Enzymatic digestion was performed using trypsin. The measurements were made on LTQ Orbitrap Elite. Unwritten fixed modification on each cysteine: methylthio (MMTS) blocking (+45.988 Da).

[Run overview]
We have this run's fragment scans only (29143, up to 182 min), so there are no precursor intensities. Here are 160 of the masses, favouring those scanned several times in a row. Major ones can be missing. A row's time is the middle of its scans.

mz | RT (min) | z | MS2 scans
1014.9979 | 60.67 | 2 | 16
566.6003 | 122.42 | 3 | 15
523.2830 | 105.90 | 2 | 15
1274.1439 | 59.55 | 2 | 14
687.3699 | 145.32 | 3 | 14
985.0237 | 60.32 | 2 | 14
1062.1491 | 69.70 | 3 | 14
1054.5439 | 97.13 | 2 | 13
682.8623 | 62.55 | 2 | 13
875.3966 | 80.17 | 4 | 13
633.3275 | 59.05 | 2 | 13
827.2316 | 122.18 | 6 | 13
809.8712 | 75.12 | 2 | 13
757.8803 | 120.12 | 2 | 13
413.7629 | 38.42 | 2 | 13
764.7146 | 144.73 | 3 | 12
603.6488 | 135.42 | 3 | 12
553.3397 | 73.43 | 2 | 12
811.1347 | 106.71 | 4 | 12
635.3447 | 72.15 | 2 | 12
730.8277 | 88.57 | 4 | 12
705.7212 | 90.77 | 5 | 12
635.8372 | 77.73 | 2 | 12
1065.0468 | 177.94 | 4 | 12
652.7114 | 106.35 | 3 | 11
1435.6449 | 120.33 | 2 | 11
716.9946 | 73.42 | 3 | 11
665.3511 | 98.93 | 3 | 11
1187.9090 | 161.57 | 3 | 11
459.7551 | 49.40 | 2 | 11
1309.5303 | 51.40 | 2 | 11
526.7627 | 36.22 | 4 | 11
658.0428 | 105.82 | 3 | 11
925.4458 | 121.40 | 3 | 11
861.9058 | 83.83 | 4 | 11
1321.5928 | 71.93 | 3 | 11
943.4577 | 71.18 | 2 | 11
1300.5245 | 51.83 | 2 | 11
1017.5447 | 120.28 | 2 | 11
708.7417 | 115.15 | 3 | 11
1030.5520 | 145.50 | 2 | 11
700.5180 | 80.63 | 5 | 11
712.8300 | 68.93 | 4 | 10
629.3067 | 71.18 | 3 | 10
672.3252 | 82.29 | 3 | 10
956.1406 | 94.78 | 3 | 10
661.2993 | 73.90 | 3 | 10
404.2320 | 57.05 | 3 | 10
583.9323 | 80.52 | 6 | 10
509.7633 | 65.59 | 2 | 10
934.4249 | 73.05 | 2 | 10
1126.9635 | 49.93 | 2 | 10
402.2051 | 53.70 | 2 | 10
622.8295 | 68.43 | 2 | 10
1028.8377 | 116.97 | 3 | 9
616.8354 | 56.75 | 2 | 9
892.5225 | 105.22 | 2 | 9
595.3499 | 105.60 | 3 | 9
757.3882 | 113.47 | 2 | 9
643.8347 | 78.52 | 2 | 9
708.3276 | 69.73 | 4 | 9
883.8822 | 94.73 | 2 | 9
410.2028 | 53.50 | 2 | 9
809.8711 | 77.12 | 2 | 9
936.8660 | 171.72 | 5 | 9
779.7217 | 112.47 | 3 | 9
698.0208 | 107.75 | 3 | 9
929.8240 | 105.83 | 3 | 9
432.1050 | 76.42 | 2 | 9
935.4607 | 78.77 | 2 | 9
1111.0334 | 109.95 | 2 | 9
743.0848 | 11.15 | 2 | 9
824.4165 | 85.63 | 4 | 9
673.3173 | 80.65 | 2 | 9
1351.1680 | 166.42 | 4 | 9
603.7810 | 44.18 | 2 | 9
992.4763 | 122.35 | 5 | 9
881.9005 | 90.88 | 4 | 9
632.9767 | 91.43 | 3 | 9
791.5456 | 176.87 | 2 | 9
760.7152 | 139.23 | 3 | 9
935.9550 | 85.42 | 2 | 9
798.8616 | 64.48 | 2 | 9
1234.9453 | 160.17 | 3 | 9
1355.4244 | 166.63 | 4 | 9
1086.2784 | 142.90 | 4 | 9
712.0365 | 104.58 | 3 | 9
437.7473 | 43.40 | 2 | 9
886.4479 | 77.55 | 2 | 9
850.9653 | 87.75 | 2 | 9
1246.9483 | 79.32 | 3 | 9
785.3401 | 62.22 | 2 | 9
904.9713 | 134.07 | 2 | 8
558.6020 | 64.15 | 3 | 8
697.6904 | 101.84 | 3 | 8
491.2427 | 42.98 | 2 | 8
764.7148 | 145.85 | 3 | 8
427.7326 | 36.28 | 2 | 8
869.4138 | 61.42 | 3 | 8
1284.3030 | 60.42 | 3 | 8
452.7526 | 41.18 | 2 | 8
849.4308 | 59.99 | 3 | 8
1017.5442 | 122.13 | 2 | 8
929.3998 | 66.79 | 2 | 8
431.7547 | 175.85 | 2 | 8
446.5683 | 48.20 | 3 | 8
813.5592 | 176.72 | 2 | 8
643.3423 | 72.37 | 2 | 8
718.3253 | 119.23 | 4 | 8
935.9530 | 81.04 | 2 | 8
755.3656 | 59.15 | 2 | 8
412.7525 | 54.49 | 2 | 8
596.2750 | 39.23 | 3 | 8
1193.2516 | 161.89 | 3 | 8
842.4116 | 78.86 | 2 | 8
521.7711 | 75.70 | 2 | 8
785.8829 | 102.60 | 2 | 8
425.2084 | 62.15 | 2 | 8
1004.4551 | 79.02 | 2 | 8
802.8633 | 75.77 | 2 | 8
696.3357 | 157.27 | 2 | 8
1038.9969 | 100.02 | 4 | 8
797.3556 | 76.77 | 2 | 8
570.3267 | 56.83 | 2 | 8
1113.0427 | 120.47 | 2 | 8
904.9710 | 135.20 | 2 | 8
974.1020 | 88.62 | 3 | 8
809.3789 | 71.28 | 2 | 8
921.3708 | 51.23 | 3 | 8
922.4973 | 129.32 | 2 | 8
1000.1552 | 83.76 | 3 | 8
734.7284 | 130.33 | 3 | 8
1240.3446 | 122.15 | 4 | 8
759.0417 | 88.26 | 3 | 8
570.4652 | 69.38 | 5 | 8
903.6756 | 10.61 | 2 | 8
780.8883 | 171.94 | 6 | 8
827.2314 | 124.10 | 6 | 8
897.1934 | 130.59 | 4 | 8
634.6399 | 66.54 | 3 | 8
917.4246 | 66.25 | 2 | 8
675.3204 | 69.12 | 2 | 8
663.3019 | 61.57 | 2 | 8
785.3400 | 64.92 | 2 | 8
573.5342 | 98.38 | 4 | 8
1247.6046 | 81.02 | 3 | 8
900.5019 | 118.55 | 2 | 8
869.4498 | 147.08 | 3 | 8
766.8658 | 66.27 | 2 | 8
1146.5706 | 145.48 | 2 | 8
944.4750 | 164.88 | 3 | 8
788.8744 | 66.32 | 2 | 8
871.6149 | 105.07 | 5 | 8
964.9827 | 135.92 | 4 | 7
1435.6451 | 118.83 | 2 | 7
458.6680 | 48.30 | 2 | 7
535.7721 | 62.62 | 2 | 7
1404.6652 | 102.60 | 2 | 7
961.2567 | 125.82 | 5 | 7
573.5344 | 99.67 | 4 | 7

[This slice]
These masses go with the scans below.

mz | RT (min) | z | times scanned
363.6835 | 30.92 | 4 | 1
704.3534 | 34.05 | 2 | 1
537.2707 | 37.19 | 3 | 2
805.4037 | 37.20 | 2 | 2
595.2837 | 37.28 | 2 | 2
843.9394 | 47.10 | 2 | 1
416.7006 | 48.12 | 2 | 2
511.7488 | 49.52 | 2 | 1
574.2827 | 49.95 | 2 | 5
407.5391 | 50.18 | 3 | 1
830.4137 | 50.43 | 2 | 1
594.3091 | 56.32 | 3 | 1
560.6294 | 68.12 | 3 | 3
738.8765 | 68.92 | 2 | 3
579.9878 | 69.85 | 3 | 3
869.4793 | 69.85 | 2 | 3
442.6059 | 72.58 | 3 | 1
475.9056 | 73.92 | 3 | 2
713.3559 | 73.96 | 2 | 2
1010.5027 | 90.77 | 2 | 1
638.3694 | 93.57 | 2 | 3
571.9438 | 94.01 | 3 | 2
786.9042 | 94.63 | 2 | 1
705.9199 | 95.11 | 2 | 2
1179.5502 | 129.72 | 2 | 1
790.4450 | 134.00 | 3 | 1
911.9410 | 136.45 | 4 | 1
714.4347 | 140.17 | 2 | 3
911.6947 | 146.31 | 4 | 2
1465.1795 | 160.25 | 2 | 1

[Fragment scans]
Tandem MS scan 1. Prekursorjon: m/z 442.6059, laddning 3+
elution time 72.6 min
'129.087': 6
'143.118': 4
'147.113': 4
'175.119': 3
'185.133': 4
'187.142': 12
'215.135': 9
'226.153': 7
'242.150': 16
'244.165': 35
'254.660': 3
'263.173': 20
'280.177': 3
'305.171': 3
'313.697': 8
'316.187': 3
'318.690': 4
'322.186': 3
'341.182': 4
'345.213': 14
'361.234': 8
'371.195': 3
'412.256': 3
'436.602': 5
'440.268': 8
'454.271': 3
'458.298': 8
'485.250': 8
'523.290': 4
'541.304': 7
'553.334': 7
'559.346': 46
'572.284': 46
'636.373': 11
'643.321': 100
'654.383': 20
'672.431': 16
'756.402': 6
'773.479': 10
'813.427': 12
Match: PKDVLTITLTPK (99%)
Interpreted peaks: y5+ (559.346); y2+ (244.165); b6+ (654.383); y6+ (672.431); y3+ (345.213); b6-H2O+ (636.373); y7+ (773.479); y4+ (458.298); b5+ (553.334); b2+ (226.153); precursor-H2O+++ (436.602); b3+ (341.182); y1+ (147.113); b6-H2O++ (318.690); y5++ (280.177); internal TIT (316.187)

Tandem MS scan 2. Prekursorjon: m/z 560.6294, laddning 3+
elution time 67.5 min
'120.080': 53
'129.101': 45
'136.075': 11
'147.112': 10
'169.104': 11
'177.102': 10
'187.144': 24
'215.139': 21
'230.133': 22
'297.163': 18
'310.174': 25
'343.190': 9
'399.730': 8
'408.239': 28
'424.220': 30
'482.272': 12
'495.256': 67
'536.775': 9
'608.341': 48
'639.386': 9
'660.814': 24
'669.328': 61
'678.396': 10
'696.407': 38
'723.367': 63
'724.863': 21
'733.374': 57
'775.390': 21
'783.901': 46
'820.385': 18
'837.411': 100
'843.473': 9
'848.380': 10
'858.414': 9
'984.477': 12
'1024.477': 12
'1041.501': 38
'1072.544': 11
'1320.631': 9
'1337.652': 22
Match: LTKPAQGFNDLANYK (99%)
Interpreted peaks: y7+ (837.411); y4+ (495.256); y6+ (723.367); y12++ (669.328); y13++ (733.374); imm. F (120.080); y5+ (608.341); y14++ (783.901); y1-H2O+ (129.101); b7+ (696.407); y9+ (1041.501); y3+ (424.220); y2+ (310.174); a2+ (187.144); y12-NH3++ (660.814); y12+ (1337.652); b2+ (215.139); y14-NH3++ (775.390); y13-NH3++ (724.863); y7-NH3+ (820.385); y9-NH3+ (1024.477); y8+ (984.477); b10+ (1072.544); imm. Y (136.075); b7-H2O+ (678.396); y1+ (147.112); b10++ (536.775); y12-NH3+ (1320.631); b8+ (843.473); b6+ (639.386)

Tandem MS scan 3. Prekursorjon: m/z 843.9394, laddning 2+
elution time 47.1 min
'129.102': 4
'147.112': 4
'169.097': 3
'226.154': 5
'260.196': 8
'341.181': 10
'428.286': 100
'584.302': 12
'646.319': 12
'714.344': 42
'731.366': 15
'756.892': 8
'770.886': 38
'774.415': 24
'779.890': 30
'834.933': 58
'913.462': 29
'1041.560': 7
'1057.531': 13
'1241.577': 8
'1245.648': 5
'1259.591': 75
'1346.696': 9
Match: KPDTGFKPADSDPAIK (99%)
Interpreted peaks: y4+ (428.286); b12+ (1259.591); precursor-H2O++ (834.933); b14++ (714.344); b15++ (770.886); y15++ (779.890); y9+ (913.462); b7+ (774.415); y14++ (731.366); b10+ (1057.531); b6+ (646.319); b3+ (341.181); y13+ (1346.696); y2+ (260.196); b12-H2O+ (1241.577); y10+ (1041.560); y12+ (1245.648); b2+ (226.154); y1-H2O+ (129.102); y1+ (147.112); internal PA (169.097)

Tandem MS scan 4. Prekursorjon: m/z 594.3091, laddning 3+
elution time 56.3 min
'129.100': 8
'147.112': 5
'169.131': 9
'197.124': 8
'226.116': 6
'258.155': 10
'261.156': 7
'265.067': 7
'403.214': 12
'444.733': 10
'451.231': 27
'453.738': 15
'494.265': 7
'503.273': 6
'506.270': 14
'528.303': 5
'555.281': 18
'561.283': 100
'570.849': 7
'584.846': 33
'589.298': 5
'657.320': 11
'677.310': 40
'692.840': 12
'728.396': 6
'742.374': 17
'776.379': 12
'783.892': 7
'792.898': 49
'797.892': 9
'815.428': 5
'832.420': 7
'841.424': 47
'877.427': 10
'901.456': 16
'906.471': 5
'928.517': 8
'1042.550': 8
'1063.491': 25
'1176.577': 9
Match: VPTVAHVAETVGDEQTK (99%)
Interpreted peaks: y16+++ (561.283); y15++ (792.898); y16++ (841.424); y6+ (677.310); y14++ (742.374); internal PTVAH (506.270); y7+ (776.379); y13++ (692.840); y12++ (657.320); y8+ (877.427); y11+ (1176.577); a2+ (169.131); b10-H2O++ (494.265); y16-H2O++ (832.420); y15-H2O++ (783.892); b10++ (503.273); y1+ (147.112)

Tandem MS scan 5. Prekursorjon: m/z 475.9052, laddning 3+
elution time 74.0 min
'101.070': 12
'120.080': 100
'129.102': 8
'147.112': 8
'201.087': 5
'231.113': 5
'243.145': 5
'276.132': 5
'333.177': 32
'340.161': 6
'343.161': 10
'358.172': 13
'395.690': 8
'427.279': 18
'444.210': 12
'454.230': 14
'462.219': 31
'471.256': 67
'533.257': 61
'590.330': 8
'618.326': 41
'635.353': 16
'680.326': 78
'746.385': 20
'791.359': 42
Match: KNDLFQFAEGEK (99%)
Interpreted peaks: imm. F (120.080); y6+ (680.326); b4+ (471.256); y5+ (533.257); y7-NH3+ (791.359); b5+ (618.326); y3+ (333.177); y4+ (462.219); b6+ (746.385); b4-NH3+ (454.230); b3+ (358.172); imm. Q (101.070); y4-H2O+ (444.210); internal NDL (343.161); a5+ (590.330); y1+ (147.112); y7-H2O++ (395.690); y1-H2O+ (129.102); b3-H2O+ (340.161); internal FQ (276.132); b2+ (243.145); internal AE (201.087)

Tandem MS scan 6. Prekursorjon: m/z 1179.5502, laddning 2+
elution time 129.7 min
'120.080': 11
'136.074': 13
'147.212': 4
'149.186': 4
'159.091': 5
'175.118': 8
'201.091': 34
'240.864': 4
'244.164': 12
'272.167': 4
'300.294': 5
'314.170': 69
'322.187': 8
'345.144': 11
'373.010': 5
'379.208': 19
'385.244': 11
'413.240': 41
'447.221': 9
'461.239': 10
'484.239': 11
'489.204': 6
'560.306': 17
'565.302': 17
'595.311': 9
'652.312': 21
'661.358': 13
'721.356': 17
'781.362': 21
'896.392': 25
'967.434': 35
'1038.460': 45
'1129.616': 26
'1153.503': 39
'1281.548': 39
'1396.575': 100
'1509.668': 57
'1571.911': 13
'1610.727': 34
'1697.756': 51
Match: AEIVFTSTLDQDAADESWGFR (99%)
Interpreted peaks: y12+ (1396.575); b3+ (314.170); y13+ (1509.668); y15+ (1697.756); y9+ (1038.460); b4+ (413.240); y11+ (1281.548); y10+ (1153.503); y8+ (967.434); y14+ (1610.727); b2+ (201.091); y7+ (896.392); y5+ (652.312); y6+ (781.362); y3+ (379.208); b5+ (560.306); b6+ (661.358); a4+ (385.244); imm. F (120.080); y2+ (322.187); y1+ (175.118); imm. W (159.091)

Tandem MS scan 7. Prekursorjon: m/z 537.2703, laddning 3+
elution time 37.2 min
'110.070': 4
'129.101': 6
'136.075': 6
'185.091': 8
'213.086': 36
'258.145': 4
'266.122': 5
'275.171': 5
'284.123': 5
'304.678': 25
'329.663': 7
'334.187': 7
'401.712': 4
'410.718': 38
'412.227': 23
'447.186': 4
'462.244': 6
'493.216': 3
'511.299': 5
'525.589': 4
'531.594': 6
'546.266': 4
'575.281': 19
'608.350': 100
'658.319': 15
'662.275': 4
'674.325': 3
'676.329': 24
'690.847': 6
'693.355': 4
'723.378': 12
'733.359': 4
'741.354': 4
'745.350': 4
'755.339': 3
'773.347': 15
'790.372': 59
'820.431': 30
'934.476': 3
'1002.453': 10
Match: KP[+15.9949]ADFTNPDPVHQK (70%)
Interpreted peaks: y5+ (608.350); b7+ (790.372); y7++ (410.718); internal PD (213.086); y7+ (820.431); y5++ (304.678); b6+ (676.329); y3+ (412.227); b5+ (575.281); b7-NH3+ (773.347); b6-H2O+ (658.319); y6+ (723.378); b9+ (1002.453); internal P[+15.9949]A (185.091); b6-H2O++ (329.663); internal PVH (334.187); internal PVHQ (462.244); y1-H2O+ (129.101); precursor-NH3+++ (531.594); y4+ (511.299); internal HQ (266.122); y2+ (275.171); y13++ (741.354); y7-H2O++ (401.712); imm. H (110.070); y2-NH3+ (258.145); internal P[+15.9949]ADFTN (662.275); internal P[+15.9949]ADF (447.186); internal PDPVH (546.266); y8+ (934.476); internal PDPVHQ (674.325); b9-NH3++ (493.216)

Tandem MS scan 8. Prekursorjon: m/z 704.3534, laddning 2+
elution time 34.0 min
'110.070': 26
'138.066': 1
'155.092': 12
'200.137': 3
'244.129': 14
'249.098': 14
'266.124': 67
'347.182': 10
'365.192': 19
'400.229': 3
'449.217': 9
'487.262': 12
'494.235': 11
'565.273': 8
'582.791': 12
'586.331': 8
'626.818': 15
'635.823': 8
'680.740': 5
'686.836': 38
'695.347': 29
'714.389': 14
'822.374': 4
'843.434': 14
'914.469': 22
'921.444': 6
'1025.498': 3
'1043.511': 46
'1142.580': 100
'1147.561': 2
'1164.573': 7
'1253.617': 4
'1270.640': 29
Match: HQVEAEQVSRPQ (99%)
Interpreted peaks: y10+ (1142.580); b2+ (266.124); y9+ (1043.511); precursor-H2O++ (695.347); y11+ (1270.640); imm. H (110.070); y8+ (914.469); b3+ (365.192); y11-H2O++ (626.818); y7+ (843.434); y2+ (244.129); b2-NH3+ (249.098); y6+ (714.389); y4+ (487.262); b10++ (582.791); b4+ (494.235); b3-H2O+ (347.182); y5+ (586.331); y11++ (635.823); b5+ (565.273); b10+ (1164.573); b8+ (921.444); b7+ (822.374); y11-NH3+ (1253.617); y3+ (400.229); y9-H2O+ (1025.498)

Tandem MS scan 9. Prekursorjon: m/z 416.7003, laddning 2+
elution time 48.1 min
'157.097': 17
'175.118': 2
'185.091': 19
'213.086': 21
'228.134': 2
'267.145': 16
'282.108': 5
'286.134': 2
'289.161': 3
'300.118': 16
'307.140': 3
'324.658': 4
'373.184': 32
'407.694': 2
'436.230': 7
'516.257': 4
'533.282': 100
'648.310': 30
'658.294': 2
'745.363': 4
Match: SPDVMQR (90%)
Interpreted peaks: y4+ (533.282); y6++ (373.184); y5+ (648.310); internal PD (213.086); b2+ (185.091); a2+ (157.097); y4++ (267.145); b3+ (300.118); b3-H2O+ (282.108); y6+ (745.363); y4-NH3+ (516.257); y5++ (324.658); y1+ (175.118); precursor-H2O++ (407.694)

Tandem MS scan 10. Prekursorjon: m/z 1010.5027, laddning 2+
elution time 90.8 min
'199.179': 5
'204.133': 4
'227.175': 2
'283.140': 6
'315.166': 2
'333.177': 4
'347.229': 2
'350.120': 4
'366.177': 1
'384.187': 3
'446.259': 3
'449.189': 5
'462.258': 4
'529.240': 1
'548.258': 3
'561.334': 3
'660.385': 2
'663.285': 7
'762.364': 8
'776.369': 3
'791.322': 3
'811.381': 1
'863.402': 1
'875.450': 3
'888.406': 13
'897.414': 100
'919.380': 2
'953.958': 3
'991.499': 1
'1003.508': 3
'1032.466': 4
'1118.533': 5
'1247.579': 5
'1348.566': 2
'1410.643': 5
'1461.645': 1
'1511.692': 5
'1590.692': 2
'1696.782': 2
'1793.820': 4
Match: IIPGQTYEDQISNDIEGK (90%)
Interpreted peaks: y16++ (897.414); y16-H2O++ (888.406); y7+ (762.364); internal PGQ (283.140); a2+ (199.179); y11+ (1247.579); y13+ (1511.692); y12+ (1410.643); y10+ (1118.533); y16+ (1793.820); y2+ (204.133); y3+ (333.177); y9+ (1003.508); y8+ (875.450); internal PGQT (384.187); y17++ (953.958); y4+ (446.259); b2+ (227.175); y15+ (1696.782); y3-H2O+ (315.166); y14-H2O++ (811.381)

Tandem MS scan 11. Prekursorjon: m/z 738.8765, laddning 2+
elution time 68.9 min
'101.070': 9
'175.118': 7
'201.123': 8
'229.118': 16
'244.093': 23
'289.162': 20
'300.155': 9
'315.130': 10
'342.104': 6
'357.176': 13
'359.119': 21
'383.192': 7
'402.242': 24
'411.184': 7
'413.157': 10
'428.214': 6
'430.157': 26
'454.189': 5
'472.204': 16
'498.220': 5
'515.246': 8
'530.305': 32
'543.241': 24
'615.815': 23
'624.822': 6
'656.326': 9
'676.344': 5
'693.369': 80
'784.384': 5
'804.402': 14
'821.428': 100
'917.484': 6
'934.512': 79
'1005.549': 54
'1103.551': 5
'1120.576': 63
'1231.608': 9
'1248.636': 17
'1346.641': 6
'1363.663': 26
Match: IDQDALQYQLNR (99%)
Interpreted peaks: y6+ (821.428); y5+ (693.369); y7+ (934.512); y9+ (1120.576); y8+ (1005.549); y4+ (530.305); internal DQDA (430.157); y11+ (1363.663); b5+ (543.241); y3+ (402.242); y10-H2O++ (615.815); internal DQ (244.093); internal DQD (359.119); y2+ (289.162); y10+ (1248.636); b2+ (229.118); b4+ (472.204); y6-NH3+ (804.402); b3+ (357.176); internal QDA (315.130); internal DAL (300.155); y10-NH3+ (1231.608); imm. Q (101.070); b6+ (656.326); a5+ (515.246); a2+ (201.123); y1+ (175.118); y10++ (624.822); y7-NH3+ (917.484); internal QDAL (428.214); y11-NH3+ (1346.641); y9-NH3+ (1103.551); y5-NH3+ (676.344); b7+ (784.384); b4-H2O+ (454.189)

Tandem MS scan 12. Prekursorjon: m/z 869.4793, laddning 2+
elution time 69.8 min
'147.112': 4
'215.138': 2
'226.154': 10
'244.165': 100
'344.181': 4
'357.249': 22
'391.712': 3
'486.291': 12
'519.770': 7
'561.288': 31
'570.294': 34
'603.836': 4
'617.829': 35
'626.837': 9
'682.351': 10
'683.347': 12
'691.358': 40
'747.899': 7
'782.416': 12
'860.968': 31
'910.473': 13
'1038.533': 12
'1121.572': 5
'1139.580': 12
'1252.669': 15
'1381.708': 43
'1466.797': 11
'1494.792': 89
Match: RAPSAAEVQQTIELPK (99%)
Interpreted peaks: y2+ (244.165); b14+ (1494.792); b13+ (1381.708); b13++ (691.358); b12-H2O++ (617.829); b11++ (570.294); precursor-NH3++ (860.968); b11-H2O++ (561.288); y3+ (357.249); b12+ (1252.669); b9+ (910.473); b7+ (683.347); b10+ (1038.533); y4+ (486.291); b8+ (782.416); b11+ (1139.580); a14+ (1466.797); b13-H2O++ (682.351); y2-H2O+ (226.154); b12++ (626.837); b10++ (519.770); b14++ (747.899); b11-H2O+ (1121.572); y1+ (147.112); internal TIE (344.181); b8++ (391.712); internal TI (215.138)

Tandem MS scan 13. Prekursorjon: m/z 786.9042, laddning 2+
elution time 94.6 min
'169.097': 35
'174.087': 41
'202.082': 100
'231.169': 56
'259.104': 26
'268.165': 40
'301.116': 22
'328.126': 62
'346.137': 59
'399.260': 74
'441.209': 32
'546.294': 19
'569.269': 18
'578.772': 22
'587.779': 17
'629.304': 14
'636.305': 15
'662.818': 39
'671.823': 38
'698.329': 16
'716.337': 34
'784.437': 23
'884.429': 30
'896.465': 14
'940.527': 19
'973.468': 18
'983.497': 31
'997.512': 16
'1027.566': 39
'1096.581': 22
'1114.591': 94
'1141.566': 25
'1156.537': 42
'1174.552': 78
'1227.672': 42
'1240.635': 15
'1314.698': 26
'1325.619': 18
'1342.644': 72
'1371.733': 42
Match: not identified

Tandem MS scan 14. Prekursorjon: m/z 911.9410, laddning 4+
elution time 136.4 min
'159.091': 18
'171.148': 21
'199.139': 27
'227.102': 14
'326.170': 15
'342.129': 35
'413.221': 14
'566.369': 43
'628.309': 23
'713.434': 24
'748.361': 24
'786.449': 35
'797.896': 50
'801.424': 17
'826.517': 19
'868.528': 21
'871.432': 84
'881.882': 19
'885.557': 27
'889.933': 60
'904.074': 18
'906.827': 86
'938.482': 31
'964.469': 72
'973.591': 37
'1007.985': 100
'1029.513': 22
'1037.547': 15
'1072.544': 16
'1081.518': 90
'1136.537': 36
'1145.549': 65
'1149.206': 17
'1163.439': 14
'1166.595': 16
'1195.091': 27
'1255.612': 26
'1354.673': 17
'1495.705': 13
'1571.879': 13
Match: not identified

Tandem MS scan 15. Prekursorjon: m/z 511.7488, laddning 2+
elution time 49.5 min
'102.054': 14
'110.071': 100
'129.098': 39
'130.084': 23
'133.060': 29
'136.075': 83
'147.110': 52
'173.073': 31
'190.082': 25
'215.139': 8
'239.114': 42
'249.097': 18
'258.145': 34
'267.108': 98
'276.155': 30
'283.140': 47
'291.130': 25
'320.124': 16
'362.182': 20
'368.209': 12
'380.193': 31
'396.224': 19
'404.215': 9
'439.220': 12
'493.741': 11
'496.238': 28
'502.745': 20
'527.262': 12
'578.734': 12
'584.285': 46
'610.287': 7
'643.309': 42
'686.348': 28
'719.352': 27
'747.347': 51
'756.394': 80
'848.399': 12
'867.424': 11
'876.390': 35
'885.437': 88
Match: HEIFGYEK (99%)
Interpreted peaks: imm. H (110.071); b2+ (267.108); y7+ (885.437); imm. Y (136.075); y6+ (756.394); b6+ (747.347); b5+ (584.285); y5+ (643.309); a2+ (239.114); b7+ (876.390); y2-H2O+ (258.145); b3+ (380.193); y2+ (276.155); y4+ (496.238); a6+ (719.352); b3-H2O+ (362.182); precursor-H2O++ (502.745); b2-H2O+ (249.097); imm. E (102.054); y3+ (439.220); b4+ (527.262); a7+ (848.399); y7-H2O+ (867.424)

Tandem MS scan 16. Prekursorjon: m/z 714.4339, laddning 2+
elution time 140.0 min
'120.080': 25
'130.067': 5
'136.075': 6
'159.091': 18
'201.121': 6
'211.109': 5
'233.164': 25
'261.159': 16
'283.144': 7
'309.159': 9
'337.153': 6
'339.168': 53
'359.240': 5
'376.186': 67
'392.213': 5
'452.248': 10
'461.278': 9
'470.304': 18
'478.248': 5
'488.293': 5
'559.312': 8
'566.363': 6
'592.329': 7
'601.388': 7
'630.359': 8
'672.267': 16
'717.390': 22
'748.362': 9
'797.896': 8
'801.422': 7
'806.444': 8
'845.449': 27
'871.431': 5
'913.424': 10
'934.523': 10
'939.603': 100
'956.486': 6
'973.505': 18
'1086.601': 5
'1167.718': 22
Match: FIDIPQILVTIR (40%)
Interpreted peaks: y8+ (939.603); b3+ (376.186); a2+ (233.164); imm. F (120.080); y10+ (1167.718); y8++ (470.304); b2+ (261.159)

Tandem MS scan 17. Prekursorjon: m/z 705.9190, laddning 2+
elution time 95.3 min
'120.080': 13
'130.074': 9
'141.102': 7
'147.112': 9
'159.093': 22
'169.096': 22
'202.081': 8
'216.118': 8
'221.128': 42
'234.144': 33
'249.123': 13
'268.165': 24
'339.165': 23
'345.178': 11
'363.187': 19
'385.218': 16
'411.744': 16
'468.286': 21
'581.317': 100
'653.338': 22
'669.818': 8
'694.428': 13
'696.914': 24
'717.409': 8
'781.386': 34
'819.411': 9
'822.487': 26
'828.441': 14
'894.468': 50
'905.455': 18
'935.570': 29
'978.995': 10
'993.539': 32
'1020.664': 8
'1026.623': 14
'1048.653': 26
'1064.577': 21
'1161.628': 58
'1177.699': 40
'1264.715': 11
Match: LRDPVLQLIESK (99%)
Interpreted peaks: b10+ (1177.699); y2+ (234.144); b8+ (935.570); b9+ (1048.653); b7+ (822.487); precursor-H2O++ (696.914); b8++ (468.286); y3+ (363.187); b7++ (411.744); b3+ (385.218); y9+ (1026.623); b6+ (694.428); b11+ (1264.715); y3-H2O+ (345.178); y1+ (147.112); y6+ (717.409)

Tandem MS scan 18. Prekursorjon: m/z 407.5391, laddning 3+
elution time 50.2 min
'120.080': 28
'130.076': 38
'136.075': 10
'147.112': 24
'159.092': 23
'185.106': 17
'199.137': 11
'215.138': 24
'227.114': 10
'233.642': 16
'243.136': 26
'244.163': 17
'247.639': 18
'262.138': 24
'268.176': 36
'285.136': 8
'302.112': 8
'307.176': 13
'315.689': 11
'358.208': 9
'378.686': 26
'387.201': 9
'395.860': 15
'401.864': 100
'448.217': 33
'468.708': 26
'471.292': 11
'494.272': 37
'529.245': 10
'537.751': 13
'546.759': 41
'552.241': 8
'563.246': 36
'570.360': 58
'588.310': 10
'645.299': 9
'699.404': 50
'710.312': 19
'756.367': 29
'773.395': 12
Match: KRPEFDWDK (99%)
Interpreted peaks: precursor-NH3+++ (401.864); y8++ (546.759); b4-NH3+ (494.272); b2-NH3+ (268.176); y4+ (563.246); y3+ (448.217); b6-NH3+ (756.367); imm. F (120.080); y7++ (468.708); b6-NH3++ (378.686); y1+ (147.112); y2+ (262.138); imm. W (159.092); y5+ (710.312); b4-NH3++ (247.639); b8++ (537.751); b6+ (773.395); b8-NH3++ (529.245); b6++ (387.201); internal DW (302.112)

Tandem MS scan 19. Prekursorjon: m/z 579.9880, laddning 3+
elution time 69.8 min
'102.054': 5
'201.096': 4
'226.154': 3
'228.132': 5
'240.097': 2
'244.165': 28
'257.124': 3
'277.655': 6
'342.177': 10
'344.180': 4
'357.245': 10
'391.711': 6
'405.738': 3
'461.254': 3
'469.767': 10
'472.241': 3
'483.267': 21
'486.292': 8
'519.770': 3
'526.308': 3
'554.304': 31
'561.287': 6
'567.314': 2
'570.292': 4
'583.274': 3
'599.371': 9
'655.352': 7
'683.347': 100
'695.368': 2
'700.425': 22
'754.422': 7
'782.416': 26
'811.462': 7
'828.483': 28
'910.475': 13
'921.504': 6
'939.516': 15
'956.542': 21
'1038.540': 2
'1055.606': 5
The same neutral mass as scan 12, in a different charge state and at about the same time. Recurring here: scan 12's b8++, b9+, b10+, b10++, b11++, y2+, y3+ and y4+.
Match: RAPSAAEVQQTIELPK (99%)
Interpreted peaks: b7+ (683.347); b6+ (554.304); y7+ (828.483); y2+ (244.165); b8+ (782.416); y6+ (700.425); b5+ (483.267); y8+ (956.542); y8-NH3+ (939.516); b9+ (910.475); y8-H2O++ (469.767); y3+ (357.245); b7++ (342.177); y5+ (599.371); y4+ (486.292); y12-NH3++ (655.352); y7-NH3+ (811.462); a8+ (754.422); b6++ (277.655); b8++ (391.711); b11-H2O++ (561.287); imm. E (102.054); internal VQ (228.132); y9+ (1055.606); b11++ (570.292); internal TIE (344.180); internal QTIE (472.241); a6+ (526.308); y7-H2O++ (405.738); internal QQ (257.124); y2-H2O+ (226.154); b10++ (519.770); b10+ (1038.540)

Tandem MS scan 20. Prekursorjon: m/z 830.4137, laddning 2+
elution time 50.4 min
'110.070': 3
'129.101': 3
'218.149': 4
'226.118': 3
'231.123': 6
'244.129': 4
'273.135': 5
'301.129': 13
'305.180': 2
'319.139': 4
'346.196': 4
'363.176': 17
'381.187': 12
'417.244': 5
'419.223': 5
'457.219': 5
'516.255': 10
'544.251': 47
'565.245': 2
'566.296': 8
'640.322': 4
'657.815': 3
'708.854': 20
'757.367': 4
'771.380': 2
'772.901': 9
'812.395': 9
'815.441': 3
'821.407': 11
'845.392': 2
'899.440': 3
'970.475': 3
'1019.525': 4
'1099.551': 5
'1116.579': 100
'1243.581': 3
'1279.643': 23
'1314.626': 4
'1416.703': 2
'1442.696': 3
Match: DKHYPGFNGNIAQAK (99%)
Interpreted peaks: y11+ (1116.579); b4+ (544.251); y12+ (1279.643); y13++ (708.854); b3-H2O+ (363.176); internal HY (301.129); b3+ (381.187); precursor-H2O++ (821.407); a4+ (516.255); y14++ (772.901); y4+ (417.244); y11-NH3+ (1099.551); internal HY-CO (273.135); y12++ (640.322); y10+ (1019.525); y2+ (218.149); b14++ (757.367); internal GFN (319.139); b12+ (1314.626); b2+ (244.129); imm. H (110.070); b13+ (1442.696); y8+ (815.441); y1-H2O+ (129.101); b2-H2O+ (226.118); b11+ (1243.581); b12++ (657.815); y13+ (1416.703); b7+ (845.392)

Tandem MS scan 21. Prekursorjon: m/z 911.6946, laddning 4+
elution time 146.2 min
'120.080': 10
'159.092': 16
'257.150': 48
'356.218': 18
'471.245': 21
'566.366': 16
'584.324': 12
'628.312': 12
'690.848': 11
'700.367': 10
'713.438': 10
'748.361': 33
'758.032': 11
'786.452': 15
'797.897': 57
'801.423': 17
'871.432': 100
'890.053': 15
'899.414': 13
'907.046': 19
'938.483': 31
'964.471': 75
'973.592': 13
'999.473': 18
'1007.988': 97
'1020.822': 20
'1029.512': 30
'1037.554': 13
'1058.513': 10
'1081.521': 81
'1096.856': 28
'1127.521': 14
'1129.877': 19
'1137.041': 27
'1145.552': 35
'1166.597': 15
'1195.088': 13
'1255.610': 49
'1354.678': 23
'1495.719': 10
Match: EALQNDLNKLSQEYQEEEKLNDLYFDEIGR (60%)
Interpreted peaks: b12+ (1354.678); y9+ (1127.521); y7+ (899.414); imm. F (120.080)

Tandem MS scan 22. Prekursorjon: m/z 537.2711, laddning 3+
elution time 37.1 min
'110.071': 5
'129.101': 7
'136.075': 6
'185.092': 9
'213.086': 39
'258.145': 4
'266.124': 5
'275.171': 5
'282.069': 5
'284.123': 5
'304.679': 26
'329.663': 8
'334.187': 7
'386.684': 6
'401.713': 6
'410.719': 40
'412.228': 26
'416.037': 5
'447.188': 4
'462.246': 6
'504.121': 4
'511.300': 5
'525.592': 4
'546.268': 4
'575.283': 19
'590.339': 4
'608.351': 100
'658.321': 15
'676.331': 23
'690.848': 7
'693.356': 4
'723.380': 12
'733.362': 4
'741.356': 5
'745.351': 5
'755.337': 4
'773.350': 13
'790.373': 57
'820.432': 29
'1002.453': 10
Match: KP[+15.9949]ADFTNPDPVHQK (70%)
Interpreted peaks: y5+ (608.351); b7+ (790.373); y7++ (410.719); internal PD (213.086); y7+ (820.432); y3+ (412.228); y5++ (304.679); b6+ (676.331); b5+ (575.283); b6-H2O+ (658.321); b7-NH3+ (773.350); y6+ (723.380); b9+ (1002.453); internal P[+15.9949]A (185.092); b6-H2O++ (329.663); internal PVH (334.187); y1-H2O+ (129.101); internal PVHQ (462.246); y7-H2O++ (401.713); b7-H2O++ (386.684); y2+ (275.171); internal HQ (266.124); imm. H (110.071); y13++ (741.356); y4+ (511.300); internal P[+15.9949]ADF (447.188); internal PDPVH (546.268); y2-NH3+ (258.145)

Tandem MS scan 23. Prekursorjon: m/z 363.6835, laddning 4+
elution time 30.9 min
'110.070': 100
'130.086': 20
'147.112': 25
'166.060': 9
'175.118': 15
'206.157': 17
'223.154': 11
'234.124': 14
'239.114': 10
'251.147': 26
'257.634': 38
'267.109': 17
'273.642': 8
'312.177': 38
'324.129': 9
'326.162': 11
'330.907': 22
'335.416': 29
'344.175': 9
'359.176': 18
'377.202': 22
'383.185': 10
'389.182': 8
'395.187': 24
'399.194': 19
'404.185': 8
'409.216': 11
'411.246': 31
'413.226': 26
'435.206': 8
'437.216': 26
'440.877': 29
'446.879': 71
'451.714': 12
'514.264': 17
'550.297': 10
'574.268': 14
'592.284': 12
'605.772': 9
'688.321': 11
Match: LHEGLHNHHTEK (99%)
Interpreted peaks: imm. H (110.070); y11+++ (446.879); y4++ (257.634); b4+ (437.216); b2+ (251.147); y1+ (147.112); y3+ (377.202); y1-NH3+ (130.086); b9+++ (359.176); internal HE (267.109); y4+ (514.264); y7++ (451.714); y10-H2O++ (592.284); y5++ (326.162); a2+ (223.154); a4+ (409.216); internal HT (239.114); y6++ (383.185); b5+ (550.297); internal HEG (324.129)

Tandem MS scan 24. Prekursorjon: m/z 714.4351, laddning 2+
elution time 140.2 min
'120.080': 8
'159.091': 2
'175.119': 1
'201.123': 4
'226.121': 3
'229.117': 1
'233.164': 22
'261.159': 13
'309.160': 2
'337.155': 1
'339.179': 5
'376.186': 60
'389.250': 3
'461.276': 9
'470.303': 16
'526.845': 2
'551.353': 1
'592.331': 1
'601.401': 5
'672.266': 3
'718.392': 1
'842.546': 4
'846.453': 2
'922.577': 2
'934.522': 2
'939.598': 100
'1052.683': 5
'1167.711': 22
Match: FIDIPQILVTIR (99%)
Interpreted peaks: y8+ (939.598); b3+ (376.186); a2+ (233.164); y10+ (1167.711); y8++ (470.303); b2+ (261.159); imm. F (120.080); y5+ (601.401); y9+ (1052.683); internal VT (201.123); y7+ (842.546); y3+ (389.250); y9++ (526.845); y8-NH3+ (922.577); y1+ (175.119); internal ID (229.117); internal PQILV (551.353)

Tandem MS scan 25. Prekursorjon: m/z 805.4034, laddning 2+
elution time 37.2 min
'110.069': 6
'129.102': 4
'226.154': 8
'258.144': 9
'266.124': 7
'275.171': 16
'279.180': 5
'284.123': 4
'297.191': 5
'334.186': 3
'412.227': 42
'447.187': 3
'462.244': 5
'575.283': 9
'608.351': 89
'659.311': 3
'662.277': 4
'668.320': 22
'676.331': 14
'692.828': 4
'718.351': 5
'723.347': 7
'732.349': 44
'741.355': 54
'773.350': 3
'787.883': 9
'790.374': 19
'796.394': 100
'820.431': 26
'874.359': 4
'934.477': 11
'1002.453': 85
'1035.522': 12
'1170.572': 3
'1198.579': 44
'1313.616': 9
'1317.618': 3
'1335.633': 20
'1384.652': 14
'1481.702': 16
Match: unidentified

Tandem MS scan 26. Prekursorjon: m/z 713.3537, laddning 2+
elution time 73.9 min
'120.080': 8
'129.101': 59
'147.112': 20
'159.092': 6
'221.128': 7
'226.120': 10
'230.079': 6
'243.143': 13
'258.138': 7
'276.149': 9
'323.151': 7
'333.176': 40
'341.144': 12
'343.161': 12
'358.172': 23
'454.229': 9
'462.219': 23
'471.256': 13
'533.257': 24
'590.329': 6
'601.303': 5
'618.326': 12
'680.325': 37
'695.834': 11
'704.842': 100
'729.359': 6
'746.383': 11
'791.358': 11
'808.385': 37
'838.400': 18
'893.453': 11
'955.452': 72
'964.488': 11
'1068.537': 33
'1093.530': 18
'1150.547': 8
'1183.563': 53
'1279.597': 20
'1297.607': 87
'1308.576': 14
Same neutral mass as scan 5, at another charge and at about the same time. The peaks in common include scan 5's b4+, b5+, b6+, y1+, y3+, y4+, y5+ and y6+.
Match: KNDLFQFAEGEK (99%)
Interpreted peaks: precursor-NH3++ (704.842); y11+ (1297.607); y8+ (955.452); y1-H2O+ (129.101); y10+ (1183.563); y3+ (333.176); y7+ (808.385); y6+ (680.325); y9+ (1068.537); y5+ (533.257); b3+ (358.172); y4+ (462.219); y1+ (147.112); b11+ (1279.597); b9+ (1093.530); b4+ (471.256); b2+ (243.143); b3-NH3+ (341.144); internal NDL (343.161); b5+ (618.326); y7-NH3+ (791.358); b7+ (893.453); b8+ (964.488); b6+ (746.383); b2-NH3+ (226.120); b4-NH3+ (454.229); b10+ (1150.547); imm. F (120.080); b6-NH3+ (729.359); internal ND (230.079); a5+ (590.329); b5-NH3+ (601.303)

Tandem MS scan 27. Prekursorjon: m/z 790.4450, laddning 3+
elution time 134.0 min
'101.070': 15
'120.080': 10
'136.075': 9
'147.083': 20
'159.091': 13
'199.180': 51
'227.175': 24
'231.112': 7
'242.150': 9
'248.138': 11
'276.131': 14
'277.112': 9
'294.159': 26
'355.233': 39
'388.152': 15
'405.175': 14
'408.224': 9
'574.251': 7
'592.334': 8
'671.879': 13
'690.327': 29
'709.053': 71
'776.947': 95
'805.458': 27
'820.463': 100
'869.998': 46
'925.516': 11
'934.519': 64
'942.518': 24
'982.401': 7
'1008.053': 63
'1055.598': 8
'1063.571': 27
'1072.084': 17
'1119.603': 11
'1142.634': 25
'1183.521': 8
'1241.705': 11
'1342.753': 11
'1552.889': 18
Match: LIQFEVSPLTVSLHGVQLNFK (99%)
Interpreted peaks: y15++ (820.463); y14++ (776.947); y17++ (934.519); y18++ (1008.053); a2+ (199.180); y16++ (869.998); b3+ (355.233); y19-NH3++ (1063.571); y7+ (805.458); internal HGV (294.159); y10+ (1142.634); b2+ (227.175); y8+ (942.518); y14+ (1552.889); y19++ (1072.084); imm. Q (101.070); internal QFE (405.175); y12++ (671.879); y17-H2O++ (925.516); y11+ (1241.705); y12+ (1342.753); imm. F (120.080); internal IQ (242.150); y3+ (408.224); y9+ (1055.598)

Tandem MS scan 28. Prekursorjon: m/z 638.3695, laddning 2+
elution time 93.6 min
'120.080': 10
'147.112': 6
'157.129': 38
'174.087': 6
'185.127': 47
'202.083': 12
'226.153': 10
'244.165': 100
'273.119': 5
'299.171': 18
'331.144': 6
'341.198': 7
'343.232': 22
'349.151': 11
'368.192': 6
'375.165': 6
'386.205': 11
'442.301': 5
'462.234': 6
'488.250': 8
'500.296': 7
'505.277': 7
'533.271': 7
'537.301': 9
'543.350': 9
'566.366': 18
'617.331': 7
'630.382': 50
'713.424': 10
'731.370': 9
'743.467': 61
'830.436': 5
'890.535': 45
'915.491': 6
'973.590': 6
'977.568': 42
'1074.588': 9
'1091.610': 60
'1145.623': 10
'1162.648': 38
Match: IANSFLSTVVPK (99%)
Interpreted peaks: y2+ (244.165); y7+ (743.467); y10+ (1091.610); y6+ (630.382); b2+ (185.127); y8+ (890.535); y9+ (977.568); y11+ (1162.648); y3+ (343.232); b3+ (299.171); internal NS (202.083); internal NSF (349.151); b4+ (386.205); y2-H2O+ (226.153); imm. F (120.080); y11-NH3+ (1145.623); y10-H2O++ (537.301); y5+ (543.350); y10-NH3+ (1074.588); b5+ (533.271); a5+ (505.277); b4-H2O+ (368.192); internal NS-CO (174.087); internal NSFL (462.234); b9-H2O+ (915.491); y1+ (147.112); internal ANS (273.119); y4+ (442.301)

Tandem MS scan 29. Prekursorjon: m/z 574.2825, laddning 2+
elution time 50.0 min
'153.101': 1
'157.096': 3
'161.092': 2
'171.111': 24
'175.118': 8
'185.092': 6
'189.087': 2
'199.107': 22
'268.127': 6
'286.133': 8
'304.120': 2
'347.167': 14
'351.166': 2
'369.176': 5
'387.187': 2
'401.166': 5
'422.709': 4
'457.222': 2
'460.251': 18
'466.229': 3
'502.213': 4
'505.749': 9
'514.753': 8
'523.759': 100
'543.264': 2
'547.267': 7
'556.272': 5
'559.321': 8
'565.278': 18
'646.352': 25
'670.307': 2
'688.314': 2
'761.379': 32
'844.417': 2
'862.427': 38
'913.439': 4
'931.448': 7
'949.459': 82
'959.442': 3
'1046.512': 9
Match: TPSTDSVLGDR (99%)
Interpreted peaks: y10++ (523.759); y9+ (949.459); y8+ (862.427); y7+ (761.379); y6+ (646.352); a2+ (171.111); b2+ (199.107); precursor-H2O++ (565.278); y4+ (460.251); y3+ (347.167); y10+ (1046.512); y5+ (559.321); y1+ (175.118); y10-H2O++ (514.753); y9-H2O+ (931.448); b3-H2O+ (268.127); internal PS (185.092); internal PSTD (401.166); b4-H2O+ (369.176); b5+ (502.213); y8-H2O++ (422.709); y9-H2O++ (466.229); internal PS-CO (157.096); y8-H2O+ (844.417); b4+ (387.187); b7-H2O+ (670.307); internal ST (189.087); internal ST-CO (161.092); b7+ (688.314)

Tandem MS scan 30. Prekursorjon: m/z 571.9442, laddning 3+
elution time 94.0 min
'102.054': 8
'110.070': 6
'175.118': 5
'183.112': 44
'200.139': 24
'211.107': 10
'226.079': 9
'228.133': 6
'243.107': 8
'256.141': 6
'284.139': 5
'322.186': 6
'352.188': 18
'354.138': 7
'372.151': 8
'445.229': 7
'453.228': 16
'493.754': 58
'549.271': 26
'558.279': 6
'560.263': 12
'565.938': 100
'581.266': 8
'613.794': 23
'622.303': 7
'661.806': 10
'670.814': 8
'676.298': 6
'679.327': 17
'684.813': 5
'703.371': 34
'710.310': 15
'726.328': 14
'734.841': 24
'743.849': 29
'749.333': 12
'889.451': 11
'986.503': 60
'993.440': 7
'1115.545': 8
Match: QVENQEPWHLMFR (99%)
Interpreted peaks: precursor-H2O+++ (565.938); y7+ (986.503); y7++ (493.754); y5+ (703.371); y11++ (743.849); y8-H2O++ (549.271); y11-H2O++ (734.841); a2+ (200.139); y9-NH3++ (613.794); y5++ (352.188); y10++ (679.327); y3+ (453.228); b6-H2O+ (710.310); y6+ (889.451); b2-NH3+ (211.107); internal NQ (243.107); y10-NH3++ (670.814); imm. E (102.054); y8+ (1115.545); b5-H2O+ (581.266); internal ENQ (372.151); y9++ (622.303); internal ENQ-H2O (354.138); y6++ (445.229); b8-H2O+ (993.440); y2+ (322.186); y8++ (558.279); b2+ (228.133); imm. H (110.070); internal PW (284.139); y1+ (175.118)

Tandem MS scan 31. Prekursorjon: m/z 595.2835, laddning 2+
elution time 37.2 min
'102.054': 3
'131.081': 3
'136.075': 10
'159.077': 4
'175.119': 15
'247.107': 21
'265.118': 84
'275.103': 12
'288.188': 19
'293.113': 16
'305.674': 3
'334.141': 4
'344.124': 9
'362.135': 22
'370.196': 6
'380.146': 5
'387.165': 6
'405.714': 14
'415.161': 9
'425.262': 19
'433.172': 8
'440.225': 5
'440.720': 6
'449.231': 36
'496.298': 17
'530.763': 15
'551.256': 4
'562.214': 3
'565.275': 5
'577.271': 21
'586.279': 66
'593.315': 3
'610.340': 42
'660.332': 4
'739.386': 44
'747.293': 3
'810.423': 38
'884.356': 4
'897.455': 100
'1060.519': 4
Match: EYSAENAHIR (99%)
Interpreted peaks: y8+ (897.455); a2+ (265.118); precursor-H2O++ (586.279); y6+ (739.386); y5+ (610.340); y7+ (810.423); y8++ (449.231); b3-H2O+ (362.135); y3+ (425.262); y4+ (496.298); b2+ (293.113); y9++ (530.763); y1+ (175.119); y7++ (405.714); b2-H2O+ (275.103); imm. Y (136.075); b4-H2O+ (433.172); y8-NH3++ (440.720); y6++ (370.196); b3+ (380.146); y8-H2O++ (440.225); internal SA (159.077); y9+ (1060.519); b8-H2O+ (884.356); b7-H2O+ (747.293); y5-NH3+ (593.315); y5++ (305.674); internal SA-CO (131.081); a1+ (102.054); b5-H2O+ (562.214)

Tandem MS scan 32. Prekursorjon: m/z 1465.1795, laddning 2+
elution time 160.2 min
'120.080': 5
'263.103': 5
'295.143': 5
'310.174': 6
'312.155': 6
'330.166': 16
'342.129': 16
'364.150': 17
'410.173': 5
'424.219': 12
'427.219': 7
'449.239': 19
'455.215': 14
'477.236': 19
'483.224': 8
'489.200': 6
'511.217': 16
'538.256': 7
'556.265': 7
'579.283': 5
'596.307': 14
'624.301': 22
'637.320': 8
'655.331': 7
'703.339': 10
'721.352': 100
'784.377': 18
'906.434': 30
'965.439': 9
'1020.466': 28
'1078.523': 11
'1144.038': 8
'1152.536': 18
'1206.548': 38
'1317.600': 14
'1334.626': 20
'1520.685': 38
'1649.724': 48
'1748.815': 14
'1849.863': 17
Match: not identified

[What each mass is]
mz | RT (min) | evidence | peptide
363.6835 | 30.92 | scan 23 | LHEGLHNHHTEK
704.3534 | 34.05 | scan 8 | HQVEAEQVSRPQ
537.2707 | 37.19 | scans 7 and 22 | KP[+15.9949]ADFTNPDPVHQK (uncertain)
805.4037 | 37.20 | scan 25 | not assigned
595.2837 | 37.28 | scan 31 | EYSAENAHIR
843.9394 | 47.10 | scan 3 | KPDTGFKPADSDPAIK
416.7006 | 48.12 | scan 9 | SPDVMQR
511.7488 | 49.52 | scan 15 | HEIFGYEK
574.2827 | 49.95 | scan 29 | TPSTDSVLGDR
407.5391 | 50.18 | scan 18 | KRPEFDWDK
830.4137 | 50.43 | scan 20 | DKHYPGFNGNIAQAK
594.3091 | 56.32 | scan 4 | VPTVAHVAETVGDEQTK
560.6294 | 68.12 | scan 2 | LTKPAQGFNDLANYK
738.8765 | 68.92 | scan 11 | IDQDALQYQLNR
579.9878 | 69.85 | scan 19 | RAPSAAEVQQTIELPK
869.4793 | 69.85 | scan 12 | RAPSAAEVQQTIELPK
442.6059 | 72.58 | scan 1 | PKDVLTITLTPK
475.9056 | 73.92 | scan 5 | KNDLFQFAEGEK
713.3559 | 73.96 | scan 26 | KNDLFQFAEGEK
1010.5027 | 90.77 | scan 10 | IIPGQTYEDQISNDIEGK
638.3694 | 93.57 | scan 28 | IANSFLSTVVPK
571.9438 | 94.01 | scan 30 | QVENQEPWHLMFR
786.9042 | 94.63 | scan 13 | not assigned
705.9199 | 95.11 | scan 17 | LRDPVLQLIESK
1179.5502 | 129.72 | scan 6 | AEIVFTSTLDQDAADESWGFR
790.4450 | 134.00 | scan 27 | LIQFEVSPLTVSLHGVQLNFK
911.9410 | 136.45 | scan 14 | not assigned
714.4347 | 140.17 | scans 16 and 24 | FIDIPQILVTIR
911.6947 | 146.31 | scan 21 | EALQNDLNKLSQEYQEEEKLNDLYFDEIGR (uncertain)
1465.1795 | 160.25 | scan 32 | not assigned